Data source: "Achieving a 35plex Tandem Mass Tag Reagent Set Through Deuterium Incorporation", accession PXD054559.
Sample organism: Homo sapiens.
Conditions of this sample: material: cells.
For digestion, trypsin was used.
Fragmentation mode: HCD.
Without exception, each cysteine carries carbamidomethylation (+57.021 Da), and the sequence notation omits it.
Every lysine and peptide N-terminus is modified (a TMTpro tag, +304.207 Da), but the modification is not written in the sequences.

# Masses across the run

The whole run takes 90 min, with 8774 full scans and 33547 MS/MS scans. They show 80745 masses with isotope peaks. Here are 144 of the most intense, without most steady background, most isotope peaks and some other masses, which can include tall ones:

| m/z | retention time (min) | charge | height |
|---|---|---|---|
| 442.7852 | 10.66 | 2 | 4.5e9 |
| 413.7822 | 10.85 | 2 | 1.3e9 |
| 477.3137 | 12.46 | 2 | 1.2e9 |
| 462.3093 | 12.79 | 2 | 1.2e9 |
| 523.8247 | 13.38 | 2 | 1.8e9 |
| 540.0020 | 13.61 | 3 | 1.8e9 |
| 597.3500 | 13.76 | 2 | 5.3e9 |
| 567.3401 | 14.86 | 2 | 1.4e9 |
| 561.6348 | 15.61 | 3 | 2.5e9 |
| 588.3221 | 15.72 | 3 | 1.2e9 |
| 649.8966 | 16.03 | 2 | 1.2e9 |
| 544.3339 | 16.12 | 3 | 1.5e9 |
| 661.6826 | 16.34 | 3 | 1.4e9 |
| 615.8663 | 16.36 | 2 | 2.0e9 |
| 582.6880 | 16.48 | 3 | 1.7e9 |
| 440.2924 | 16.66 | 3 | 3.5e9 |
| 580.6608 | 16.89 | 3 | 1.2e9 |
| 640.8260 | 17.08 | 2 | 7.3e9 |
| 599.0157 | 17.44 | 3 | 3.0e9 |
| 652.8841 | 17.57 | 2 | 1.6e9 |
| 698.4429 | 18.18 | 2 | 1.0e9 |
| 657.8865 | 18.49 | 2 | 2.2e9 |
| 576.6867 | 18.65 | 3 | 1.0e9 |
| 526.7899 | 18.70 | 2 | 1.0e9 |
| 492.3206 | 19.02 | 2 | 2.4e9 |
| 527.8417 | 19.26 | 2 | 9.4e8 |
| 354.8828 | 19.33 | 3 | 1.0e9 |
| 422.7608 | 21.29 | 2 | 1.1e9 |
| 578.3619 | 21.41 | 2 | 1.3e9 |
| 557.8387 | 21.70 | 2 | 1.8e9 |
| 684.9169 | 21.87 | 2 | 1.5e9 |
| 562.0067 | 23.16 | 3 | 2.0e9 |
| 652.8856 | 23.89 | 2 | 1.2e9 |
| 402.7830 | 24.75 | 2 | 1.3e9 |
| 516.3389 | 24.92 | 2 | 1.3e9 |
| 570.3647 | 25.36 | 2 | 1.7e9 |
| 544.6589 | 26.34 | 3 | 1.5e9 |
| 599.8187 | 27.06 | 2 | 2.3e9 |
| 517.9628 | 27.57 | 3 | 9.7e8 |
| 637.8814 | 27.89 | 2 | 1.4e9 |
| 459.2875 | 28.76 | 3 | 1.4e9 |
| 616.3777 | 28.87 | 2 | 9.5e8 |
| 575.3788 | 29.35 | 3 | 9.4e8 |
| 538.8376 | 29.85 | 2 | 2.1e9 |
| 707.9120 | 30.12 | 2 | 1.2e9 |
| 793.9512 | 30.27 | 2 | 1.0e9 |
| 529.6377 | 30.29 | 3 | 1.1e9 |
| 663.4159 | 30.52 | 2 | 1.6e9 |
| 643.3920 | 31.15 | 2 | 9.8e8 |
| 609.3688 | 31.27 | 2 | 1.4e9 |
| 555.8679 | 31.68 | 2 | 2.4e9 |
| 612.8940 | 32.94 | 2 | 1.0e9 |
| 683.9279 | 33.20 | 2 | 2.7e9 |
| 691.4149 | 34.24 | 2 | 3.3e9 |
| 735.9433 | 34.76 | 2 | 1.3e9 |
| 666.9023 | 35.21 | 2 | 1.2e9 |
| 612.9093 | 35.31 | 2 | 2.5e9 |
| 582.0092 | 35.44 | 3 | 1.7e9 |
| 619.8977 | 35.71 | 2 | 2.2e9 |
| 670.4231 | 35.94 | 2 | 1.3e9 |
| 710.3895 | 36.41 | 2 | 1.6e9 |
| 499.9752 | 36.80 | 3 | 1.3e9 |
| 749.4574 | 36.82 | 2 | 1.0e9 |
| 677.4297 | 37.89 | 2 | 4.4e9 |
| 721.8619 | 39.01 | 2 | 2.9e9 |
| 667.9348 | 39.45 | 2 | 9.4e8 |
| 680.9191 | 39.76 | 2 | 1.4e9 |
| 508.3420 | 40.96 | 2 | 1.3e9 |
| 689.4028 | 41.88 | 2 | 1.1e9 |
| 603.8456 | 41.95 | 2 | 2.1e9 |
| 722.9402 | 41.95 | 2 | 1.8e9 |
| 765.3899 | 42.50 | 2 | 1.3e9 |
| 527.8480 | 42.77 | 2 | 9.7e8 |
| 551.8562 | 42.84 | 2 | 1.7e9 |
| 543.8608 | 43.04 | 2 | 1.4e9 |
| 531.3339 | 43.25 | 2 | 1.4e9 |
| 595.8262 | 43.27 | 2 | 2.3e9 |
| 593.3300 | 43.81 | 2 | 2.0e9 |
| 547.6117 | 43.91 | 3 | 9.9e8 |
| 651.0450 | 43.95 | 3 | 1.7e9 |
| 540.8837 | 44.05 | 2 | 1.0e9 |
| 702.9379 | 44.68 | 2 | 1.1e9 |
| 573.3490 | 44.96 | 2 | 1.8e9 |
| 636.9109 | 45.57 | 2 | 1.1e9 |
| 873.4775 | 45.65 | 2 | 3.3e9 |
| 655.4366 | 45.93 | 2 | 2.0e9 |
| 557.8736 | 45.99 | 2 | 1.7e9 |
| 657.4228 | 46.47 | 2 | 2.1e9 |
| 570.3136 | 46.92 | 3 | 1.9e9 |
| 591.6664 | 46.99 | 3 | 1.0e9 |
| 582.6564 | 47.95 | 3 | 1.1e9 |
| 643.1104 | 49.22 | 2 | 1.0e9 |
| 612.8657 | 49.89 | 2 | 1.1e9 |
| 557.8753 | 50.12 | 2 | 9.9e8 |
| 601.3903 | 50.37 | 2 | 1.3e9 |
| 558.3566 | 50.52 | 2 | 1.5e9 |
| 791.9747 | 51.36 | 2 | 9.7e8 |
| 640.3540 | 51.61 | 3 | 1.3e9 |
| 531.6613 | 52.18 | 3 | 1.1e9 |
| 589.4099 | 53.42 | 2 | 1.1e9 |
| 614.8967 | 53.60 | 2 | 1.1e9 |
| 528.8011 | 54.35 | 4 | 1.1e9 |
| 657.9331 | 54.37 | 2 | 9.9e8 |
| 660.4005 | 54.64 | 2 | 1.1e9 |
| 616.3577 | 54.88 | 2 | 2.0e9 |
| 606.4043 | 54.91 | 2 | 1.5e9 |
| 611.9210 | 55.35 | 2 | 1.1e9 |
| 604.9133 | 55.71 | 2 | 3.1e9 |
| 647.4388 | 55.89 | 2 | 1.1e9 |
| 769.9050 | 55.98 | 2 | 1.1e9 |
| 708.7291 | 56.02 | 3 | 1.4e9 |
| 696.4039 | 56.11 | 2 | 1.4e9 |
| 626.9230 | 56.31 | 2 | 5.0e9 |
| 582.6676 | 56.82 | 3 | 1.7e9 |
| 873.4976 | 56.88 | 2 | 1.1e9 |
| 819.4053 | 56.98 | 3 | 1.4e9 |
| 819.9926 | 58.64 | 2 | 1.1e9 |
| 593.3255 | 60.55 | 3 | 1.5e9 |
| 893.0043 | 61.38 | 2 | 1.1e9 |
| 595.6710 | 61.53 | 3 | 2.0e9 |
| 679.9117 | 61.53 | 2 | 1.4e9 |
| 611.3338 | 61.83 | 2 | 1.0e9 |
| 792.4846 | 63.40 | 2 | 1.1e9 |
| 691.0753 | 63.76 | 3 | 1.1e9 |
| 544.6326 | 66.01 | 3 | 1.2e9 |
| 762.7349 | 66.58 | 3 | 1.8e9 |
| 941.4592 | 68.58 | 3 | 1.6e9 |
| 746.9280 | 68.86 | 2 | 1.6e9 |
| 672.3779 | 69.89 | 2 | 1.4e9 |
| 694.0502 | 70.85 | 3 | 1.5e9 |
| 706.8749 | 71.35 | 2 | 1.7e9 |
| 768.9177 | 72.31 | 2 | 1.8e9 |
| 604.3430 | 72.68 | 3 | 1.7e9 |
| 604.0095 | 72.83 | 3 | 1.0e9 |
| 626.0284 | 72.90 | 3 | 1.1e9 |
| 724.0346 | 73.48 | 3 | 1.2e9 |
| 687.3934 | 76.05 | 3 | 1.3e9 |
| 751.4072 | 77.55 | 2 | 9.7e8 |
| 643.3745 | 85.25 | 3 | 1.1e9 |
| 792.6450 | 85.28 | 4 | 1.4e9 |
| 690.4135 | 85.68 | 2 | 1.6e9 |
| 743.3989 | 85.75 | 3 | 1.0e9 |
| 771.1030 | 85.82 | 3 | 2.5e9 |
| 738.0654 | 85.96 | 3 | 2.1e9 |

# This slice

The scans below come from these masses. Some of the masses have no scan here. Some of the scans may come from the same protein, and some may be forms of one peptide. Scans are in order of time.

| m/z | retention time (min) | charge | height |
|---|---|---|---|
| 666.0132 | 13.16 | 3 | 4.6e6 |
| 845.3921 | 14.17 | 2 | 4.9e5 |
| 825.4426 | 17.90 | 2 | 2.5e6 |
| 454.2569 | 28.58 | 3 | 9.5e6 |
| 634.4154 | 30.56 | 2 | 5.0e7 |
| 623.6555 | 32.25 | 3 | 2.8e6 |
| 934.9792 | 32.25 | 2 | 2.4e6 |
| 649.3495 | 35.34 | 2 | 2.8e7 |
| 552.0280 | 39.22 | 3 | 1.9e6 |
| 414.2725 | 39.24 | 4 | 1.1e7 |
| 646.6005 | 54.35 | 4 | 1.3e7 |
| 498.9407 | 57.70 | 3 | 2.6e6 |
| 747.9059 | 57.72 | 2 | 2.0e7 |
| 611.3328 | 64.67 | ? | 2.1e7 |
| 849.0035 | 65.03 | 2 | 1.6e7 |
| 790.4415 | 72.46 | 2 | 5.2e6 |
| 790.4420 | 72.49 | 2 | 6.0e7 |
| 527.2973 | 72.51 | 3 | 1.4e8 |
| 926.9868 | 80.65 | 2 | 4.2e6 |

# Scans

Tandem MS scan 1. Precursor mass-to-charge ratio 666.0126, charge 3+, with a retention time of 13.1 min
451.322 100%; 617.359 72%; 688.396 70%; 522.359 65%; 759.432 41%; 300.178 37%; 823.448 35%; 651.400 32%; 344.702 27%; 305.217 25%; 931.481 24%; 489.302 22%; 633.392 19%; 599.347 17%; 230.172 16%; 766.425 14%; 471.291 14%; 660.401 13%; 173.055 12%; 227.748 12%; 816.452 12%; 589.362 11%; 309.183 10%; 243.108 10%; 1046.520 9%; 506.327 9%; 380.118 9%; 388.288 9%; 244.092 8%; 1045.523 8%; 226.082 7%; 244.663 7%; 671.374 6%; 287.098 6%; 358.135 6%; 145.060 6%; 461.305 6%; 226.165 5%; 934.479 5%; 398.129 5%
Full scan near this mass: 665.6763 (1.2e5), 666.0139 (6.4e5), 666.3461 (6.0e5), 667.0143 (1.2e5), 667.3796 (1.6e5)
Call: PSQAAGDNQGDEAK, 99%
Interpreted peaks:
m/z 451.32: y1
m/z 617.36: b3
m/z 688.40: b4
m/z 522.36: y2
m/z 759.43: b5
m/z 823.45: y5
m/z 651.40: y3
m/z 305.22: cleaved tag
m/z 931.48: b7
m/z 489.30: b2
m/z 633.39: y3-18
m/z 599.35: b3-18
m/z 766.43: y4
m/z 471.29: b2-18
m/z 660.40: a4
m/z 173.06: int(GD)
m/z 816.45: b6
m/z 589.36: a3
m/z 243.11: int(NQ)
m/z 1046.52: b8 M+1
m/z 244.09: int(AGD)
m/z 1045.52: b8
m/z 671.37: b4-17
m/z 287.10: int(GDN)
m/z 358.14: int(DNQ)
m/z 145.06: int(GD-28)
m/z 461.31: a2
m/z 226.17: y1^2
m/z 934.48: y6-17

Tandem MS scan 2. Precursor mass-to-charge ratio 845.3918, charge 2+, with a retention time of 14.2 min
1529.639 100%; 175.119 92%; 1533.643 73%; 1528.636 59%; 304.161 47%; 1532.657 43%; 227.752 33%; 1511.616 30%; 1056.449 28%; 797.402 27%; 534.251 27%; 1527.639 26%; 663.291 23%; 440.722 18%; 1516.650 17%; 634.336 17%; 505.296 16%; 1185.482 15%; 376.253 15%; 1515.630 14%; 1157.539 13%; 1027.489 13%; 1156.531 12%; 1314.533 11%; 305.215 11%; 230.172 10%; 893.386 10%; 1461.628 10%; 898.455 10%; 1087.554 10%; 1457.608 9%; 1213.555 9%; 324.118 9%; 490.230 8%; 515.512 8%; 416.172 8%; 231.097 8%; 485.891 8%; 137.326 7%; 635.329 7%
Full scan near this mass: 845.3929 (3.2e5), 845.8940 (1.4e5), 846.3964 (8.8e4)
Call: AEEYTEETEER, 99%
Interpreted peaks:
m/z 175.12: y1
m/z 304.16: y2
m/z 1056.45: y8
m/z 797.40: b4
m/z 534.25: y4
m/z 663.29: y5
m/z 634.34: b3
m/z 505.30: b2
m/z 1185.48: y9
m/z 376.25: b1
m/z 1157.54: b7 M+1
m/z 1027.49: b6
m/z 1156.53: b7
m/z 1314.53: y10
m/z 305.22: cleaved tag
m/z 893.39: y7
m/z 898.46: b5
m/z 416.17: y3-17
m/z 231.10: int(TE)

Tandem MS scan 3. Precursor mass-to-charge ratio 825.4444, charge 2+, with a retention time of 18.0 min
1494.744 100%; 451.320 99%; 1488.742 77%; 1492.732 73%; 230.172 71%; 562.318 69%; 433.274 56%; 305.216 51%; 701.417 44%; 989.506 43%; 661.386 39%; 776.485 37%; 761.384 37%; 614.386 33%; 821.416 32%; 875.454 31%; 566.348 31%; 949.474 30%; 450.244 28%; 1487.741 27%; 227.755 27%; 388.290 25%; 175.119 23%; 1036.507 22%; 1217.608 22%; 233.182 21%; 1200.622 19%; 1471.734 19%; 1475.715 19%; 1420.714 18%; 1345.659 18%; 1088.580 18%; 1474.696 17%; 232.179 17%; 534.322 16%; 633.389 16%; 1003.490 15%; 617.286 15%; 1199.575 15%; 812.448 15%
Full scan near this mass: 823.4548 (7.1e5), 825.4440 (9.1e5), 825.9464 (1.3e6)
Call: QEVCQSYK, 99%
Interpreted peaks:
m/z 451.32: y1
m/z 562.32: b2
m/z 433.27: b1
m/z 305.22: cleaved tag
m/z 701.42: y3
m/z 989.51: y5
m/z 661.39: b3
m/z 614.39: y2
m/z 821.42: b4
m/z 949.47: b5
m/z 1036.51: b6
m/z 1217.61: y7
m/z 1088.58: y6
m/z 534.32: a2
m/z 633.39: a3
m/z 1199.58: b7
m/z 812.45: y4-17

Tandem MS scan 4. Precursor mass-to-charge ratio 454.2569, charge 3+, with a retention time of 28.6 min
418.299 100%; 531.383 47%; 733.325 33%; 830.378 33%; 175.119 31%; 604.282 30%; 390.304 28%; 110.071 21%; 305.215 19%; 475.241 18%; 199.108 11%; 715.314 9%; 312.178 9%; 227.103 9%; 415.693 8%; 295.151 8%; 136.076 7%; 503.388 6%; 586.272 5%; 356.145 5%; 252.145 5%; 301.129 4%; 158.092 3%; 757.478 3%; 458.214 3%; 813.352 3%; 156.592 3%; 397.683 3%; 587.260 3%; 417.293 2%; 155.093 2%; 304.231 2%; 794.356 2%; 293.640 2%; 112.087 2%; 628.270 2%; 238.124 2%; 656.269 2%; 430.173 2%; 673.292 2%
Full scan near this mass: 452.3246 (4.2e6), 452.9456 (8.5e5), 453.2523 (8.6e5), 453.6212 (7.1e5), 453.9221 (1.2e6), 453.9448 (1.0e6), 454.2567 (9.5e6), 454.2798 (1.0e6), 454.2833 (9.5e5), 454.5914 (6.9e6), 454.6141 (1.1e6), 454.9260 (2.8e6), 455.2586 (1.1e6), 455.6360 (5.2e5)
Call: LLPEEYHR, 99%
Interpreted peaks:
m/z 418.30: b1
m/z 531.38: b2
m/z 733.33: y5
m/z 830.38: y6
m/z 175.12: y1
m/z 604.28: y4
m/z 390.30: a1
m/z 110.07: imm. H
m/z 305.22: cleaved tag
m/z 475.24: y3
m/z 199.11: int(PE-28)
m/z 715.31: y5-18
m/z 312.18: y2
m/z 227.10: int(PE)
m/z 415.69: y6^2
m/z 295.15: y2-17
m/z 136.08: imm. Y
m/z 503.39: a2
m/z 586.27: y4-18
m/z 356.15: int(PEE)
m/z 301.13: int(YH)
m/z 158.09: y1-17
m/z 757.48: b4
m/z 458.21: y3-17
m/z 813.35: y6-17
m/z 156.59: y2^2
m/z 587.26: y4-17
m/z 293.64: y4-18^2
m/z 112.09: imm. R-17
m/z 238.12: y3^2
m/z 656.27: int(PEEYH)
m/z 430.17: int(EYH)

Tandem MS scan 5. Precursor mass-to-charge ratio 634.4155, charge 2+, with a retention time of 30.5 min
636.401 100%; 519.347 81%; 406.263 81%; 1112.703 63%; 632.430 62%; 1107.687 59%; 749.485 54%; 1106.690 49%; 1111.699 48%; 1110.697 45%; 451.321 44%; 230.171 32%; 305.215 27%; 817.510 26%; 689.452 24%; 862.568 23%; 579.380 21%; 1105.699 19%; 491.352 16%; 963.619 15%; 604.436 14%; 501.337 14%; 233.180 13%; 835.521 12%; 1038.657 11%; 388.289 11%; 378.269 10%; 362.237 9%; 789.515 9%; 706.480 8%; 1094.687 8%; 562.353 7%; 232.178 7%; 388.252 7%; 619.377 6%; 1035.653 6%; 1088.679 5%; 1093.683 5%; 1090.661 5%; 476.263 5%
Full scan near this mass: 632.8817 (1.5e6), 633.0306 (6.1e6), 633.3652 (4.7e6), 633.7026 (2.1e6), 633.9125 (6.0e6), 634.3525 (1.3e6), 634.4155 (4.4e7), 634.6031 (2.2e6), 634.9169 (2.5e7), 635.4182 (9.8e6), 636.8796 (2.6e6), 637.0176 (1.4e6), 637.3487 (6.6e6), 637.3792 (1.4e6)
Call: no reliable match

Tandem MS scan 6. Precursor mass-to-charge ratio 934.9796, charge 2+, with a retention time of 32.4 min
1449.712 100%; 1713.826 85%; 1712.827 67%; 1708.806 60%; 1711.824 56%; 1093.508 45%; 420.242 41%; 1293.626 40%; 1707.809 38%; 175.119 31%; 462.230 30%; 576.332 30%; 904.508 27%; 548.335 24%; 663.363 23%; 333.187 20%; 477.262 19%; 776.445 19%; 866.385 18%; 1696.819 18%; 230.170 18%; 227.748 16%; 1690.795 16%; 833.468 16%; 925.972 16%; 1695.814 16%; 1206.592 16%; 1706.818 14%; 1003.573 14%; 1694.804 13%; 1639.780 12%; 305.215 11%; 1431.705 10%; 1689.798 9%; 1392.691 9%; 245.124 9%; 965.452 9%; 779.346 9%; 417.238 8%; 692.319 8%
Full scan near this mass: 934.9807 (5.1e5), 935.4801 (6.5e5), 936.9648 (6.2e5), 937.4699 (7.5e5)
Call: DGVSLGAVSSTEEASR, 99%
Interpreted peaks:
m/z 1449.71: y15
m/z 1093.51: y11
m/z 420.24: b1
m/z 1293.63: y13
m/z 175.12: y1
m/z 462.23: y4
m/z 576.33: b3
m/z 904.51: b7
m/z 548.34: a3
m/z 663.36: b4
m/z 333.19: y3
m/z 477.26: b2
m/z 776.45: b5
m/z 866.39: y8
m/z 833.47: b6
m/z 925.97: prec-18^2
m/z 1206.59: y12
m/z 1003.57: b8
m/z 305.22: cleaved tag
m/z 1431.71: y15-18
m/z 1392.69: y14
m/z 245.12: y2-17
m/z 965.45: y9
m/z 779.35: y7
m/z 692.32: y6

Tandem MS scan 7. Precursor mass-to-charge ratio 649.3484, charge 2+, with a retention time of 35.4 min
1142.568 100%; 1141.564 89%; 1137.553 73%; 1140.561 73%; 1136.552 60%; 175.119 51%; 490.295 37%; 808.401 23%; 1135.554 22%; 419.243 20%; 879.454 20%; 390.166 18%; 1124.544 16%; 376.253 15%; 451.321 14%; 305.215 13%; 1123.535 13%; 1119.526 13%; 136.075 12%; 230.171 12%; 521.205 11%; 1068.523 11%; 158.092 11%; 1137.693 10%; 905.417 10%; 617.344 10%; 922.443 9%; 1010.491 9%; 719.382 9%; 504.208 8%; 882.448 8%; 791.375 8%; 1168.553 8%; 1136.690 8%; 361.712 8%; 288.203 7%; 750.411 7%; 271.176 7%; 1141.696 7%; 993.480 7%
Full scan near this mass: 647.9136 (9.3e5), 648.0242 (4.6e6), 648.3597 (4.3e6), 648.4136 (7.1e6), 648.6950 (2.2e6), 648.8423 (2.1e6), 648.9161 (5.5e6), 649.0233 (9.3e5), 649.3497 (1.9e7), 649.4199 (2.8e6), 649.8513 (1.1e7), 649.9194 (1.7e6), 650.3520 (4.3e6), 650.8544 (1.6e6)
Call: ANPYEMIR, 99%
Interpreted peaks:
m/z 175.12: y1
m/z 490.30: b2
m/z 808.40: y6
m/z 419.24: y3
m/z 879.45: b5
m/z 390.17: int(PYE)
m/z 376.25: b1
m/z 305.22: cleaved tag
m/z 136.08: imm. Y
m/z 521.21: int(PYEM)
m/z 158.09: y1-17
m/z 905.42: y7-17
m/z 922.44: y7
m/z 1010.49: b6
m/z 504.21: int(NPYE)
m/z 791.38: y6-17
m/z 288.20: y2
m/z 750.41: b4
m/z 271.18: y2-17

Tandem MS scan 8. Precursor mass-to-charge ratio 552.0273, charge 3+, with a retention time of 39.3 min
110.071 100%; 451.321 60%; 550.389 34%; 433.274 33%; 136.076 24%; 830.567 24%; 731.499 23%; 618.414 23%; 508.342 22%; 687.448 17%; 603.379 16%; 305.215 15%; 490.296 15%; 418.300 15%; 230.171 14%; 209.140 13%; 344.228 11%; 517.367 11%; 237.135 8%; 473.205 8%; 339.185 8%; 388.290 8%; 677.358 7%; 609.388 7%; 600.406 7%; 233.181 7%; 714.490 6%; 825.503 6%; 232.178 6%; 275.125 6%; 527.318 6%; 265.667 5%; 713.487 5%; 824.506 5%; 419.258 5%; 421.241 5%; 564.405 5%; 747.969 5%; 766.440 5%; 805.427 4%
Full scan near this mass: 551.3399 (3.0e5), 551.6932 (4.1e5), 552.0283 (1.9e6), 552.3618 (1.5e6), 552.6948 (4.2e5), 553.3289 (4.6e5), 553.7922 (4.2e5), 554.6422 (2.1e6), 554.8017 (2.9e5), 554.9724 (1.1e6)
Call: IVTIVHHVK, 99%
Interpreted peaks:
m/z 110.07: imm. H
m/z 451.32: y1
m/z 550.39: y2
m/z 830.57: b5
m/z 731.50: b4
m/z 618.41: b3
m/z 687.45: y3
m/z 305.22: cleaved tag
m/z 418.30: b1
m/z 209.14: int(VH-28)
m/z 344.23: y3^2
m/z 517.37: b2
m/z 237.14: int(VH)
m/z 600.41: b3-18
m/z 275.13: int(HH)
m/z 713.49: b4-18
m/z 824.51: y4

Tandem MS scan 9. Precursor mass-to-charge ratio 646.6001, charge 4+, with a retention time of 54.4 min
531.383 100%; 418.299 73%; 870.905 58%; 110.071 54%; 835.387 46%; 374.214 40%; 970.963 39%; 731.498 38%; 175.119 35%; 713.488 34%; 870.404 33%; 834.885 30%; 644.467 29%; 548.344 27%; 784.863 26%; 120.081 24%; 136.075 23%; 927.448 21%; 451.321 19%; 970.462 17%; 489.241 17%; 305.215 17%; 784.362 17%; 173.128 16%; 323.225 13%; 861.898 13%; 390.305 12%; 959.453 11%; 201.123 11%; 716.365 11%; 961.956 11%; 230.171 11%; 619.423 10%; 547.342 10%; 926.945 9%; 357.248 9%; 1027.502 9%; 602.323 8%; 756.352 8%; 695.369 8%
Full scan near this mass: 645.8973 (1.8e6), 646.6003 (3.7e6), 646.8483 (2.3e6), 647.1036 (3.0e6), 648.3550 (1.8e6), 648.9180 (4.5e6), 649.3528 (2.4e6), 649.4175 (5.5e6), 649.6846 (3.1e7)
Call: ILISLATGHREEGGENLDQAR, 99%
Interpreted peaks:
m/z 531.38: b2
m/z 418.30: b1
m/z 870.91: y16^2 M+1
m/z 110.07: imm. H
m/z 835.39: y15^2 M+1
m/z 374.21: y3
m/z 970.96: y18^2 M+1
m/z 731.50: b4
m/z 175.12: y1
m/z 713.49: b4-18
m/z 870.40: y16^2
m/z 834.89: y15^2
m/z 644.47: b3
m/z 784.86: y14^2 M+1
m/z 970.46: y18^2
m/z 489.24: y4
m/z 305.22: cleaved tag
m/z 784.36: y14^2
m/z 173.13: int(IS-28)
m/z 861.90: y16-17^2
m/z 390.31: a1
m/z 959.45: y9
m/z 201.12: int(IS)
m/z 716.37: y6
m/z 961.96: y18-17^2
m/z 926.95: y17^2
m/z 602.32: y5

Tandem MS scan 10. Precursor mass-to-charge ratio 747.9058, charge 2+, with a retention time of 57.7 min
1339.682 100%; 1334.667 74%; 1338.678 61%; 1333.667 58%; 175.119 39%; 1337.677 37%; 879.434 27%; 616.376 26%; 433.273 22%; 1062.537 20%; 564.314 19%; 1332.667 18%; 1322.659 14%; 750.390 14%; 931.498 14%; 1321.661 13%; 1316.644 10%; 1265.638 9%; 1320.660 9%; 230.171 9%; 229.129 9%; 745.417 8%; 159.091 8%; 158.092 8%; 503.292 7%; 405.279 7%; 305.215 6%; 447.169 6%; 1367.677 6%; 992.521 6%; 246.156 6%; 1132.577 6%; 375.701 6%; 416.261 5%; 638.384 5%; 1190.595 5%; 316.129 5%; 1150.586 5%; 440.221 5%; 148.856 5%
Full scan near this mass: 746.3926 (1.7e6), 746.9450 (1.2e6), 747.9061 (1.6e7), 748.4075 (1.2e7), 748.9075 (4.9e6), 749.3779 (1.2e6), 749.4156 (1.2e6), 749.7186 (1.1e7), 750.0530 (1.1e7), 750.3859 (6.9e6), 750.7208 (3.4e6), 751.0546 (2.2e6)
Call: QMWELSAVAR, 99%
Interpreted peaks:
m/z 175.12: y1
m/z 879.43: b4
m/z 616.38: y6
m/z 433.27: b1
m/z 1062.54: y9
m/z 564.31: b2
m/z 750.39: b3
m/z 931.50: y8
m/z 229.13: y2-17
m/z 745.42: y7
m/z 159.09: imm. W
m/z 158.09: y1-17
m/z 503.29: y5
m/z 405.28: a1
m/z 305.22: cleaved tag
m/z 447.17: int(MWE)
m/z 992.52: b5
m/z 246.16: y2
m/z 1132.58: b7-18
m/z 416.26: y4
m/z 1150.59: b7

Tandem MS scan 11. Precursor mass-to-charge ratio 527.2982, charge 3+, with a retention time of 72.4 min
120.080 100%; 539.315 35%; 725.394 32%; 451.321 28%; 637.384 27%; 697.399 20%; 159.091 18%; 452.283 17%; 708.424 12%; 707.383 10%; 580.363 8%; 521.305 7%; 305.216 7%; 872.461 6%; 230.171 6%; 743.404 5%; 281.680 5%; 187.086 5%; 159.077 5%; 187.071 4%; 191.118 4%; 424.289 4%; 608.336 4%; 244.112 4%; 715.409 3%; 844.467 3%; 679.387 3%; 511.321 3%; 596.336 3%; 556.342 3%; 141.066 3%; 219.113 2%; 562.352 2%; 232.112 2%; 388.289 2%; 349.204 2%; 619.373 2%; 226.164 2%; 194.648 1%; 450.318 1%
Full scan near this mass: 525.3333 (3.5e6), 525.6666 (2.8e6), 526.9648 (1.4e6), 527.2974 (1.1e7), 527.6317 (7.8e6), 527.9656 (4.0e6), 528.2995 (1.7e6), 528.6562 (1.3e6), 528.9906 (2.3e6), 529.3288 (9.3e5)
Call: FSWFAGEK, 99%
Interpreted peaks:
m/z 120.08: imm. F
m/z 539.32: b2
m/z 725.39: b3
m/z 451.32: y1
m/z 637.38: y3
m/z 697.40: a3
m/z 159.09: imm. W
m/z 452.28: b1
m/z 708.42: y4
m/z 707.38: b3-18
m/z 580.36: y2
m/z 521.31: b2-18
m/z 305.22: cleaved tag
m/z 872.46: b4
m/z 281.68: y2-18^2
m/z 159.08: int(GE-28)
m/z 187.07: int(GE)
m/z 191.12: int(FA-28)
m/z 424.29: a1
m/z 844.47: a4
m/z 511.32: a2
m/z 219.11: int(FA)
m/z 562.35: y2-18
m/z 619.37: y3-18
m/z 226.16: y1^2

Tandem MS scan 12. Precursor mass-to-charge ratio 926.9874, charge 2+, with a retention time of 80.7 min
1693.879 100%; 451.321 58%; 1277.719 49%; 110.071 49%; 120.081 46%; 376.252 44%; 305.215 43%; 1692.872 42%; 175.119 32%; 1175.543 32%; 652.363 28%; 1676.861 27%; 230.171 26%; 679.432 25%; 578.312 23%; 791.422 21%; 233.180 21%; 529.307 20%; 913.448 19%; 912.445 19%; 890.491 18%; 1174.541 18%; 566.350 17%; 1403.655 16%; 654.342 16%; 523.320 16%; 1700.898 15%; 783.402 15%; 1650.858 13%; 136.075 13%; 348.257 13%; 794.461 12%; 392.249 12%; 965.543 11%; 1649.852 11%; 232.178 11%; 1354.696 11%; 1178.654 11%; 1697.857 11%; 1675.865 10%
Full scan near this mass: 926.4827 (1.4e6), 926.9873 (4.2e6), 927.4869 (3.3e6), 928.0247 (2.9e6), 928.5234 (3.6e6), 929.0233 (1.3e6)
Call: AFEMEFDLDK, 99%
Interpreted peaks:
m/z 451.32: y1
m/z 120.08: imm. F
m/z 376.25: b1
m/z 305.22: cleaved tag
m/z 652.36: b3
m/z 679.43: y3
m/z 913.45: b5 M+1
m/z 912.45: b5
m/z 1174.54: b7
m/z 566.35: y2
m/z 523.32: b2
m/z 783.40: b4
m/z 348.26: a1
m/z 794.46: y4

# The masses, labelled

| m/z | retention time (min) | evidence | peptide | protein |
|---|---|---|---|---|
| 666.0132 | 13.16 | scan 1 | PSQAAGDNQGDEAK | THRAP3 |
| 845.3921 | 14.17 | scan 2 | AEEYTEETEER | THRAP3 |
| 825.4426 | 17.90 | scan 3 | QEVCQSYK | ANXA6 |
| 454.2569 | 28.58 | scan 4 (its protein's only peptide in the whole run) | LLPEEYHR | RRP12 (rests on one peptide) |
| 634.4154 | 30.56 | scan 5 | unlabelled | - |
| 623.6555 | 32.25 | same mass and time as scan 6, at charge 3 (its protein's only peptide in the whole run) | DGVSLGAVSSTEEASR | SMIM1 (rests on one peptide) |
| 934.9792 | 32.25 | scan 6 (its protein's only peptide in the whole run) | DGVSLGAVSSTEEASR | SMIM1 (rests on one peptide) |
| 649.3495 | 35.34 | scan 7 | ANPYEMIR | CMTR1 |
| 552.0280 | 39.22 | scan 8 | IVTIVHHVK | THRAP3 |
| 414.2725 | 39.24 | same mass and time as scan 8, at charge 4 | IVTIVHHVK | THRAP3 |
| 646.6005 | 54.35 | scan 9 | ILISLATGHREEGGENLDQAR | ANXA6 |
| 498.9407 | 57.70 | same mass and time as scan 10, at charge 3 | QMWELSAVAR | ANXA6 |
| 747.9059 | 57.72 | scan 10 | QMWELSAVAR | ANXA6 |
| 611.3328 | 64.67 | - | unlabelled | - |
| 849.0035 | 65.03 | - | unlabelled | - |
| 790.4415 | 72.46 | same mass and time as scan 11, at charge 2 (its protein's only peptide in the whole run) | FSWFAGEK | GSTM3 (rests on one peptide) |
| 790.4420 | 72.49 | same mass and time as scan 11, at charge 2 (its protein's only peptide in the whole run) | FSWFAGEK | GSTM3 (rests on one peptide) |
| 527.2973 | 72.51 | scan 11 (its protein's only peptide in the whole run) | FSWFAGEK | GSTM3 (rests on one peptide) |
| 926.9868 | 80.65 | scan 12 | AFEMEFDLDK | CARMIL1 |

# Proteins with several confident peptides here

- Scans 1, 2 and 8: 3 peptides of Thyroid hormone receptor-associated protein 3 (THRAP3, Q9Y2W1). These scans cover residues 189-202, 631-639 and 792-802 of its 955 residues.
- Scans 3, 9 and 10: 3 peptides of Annexin A6 (ANXA6, P08133). These scans cover residues 56-63, 341-350 and 500-520 of its 673 residues.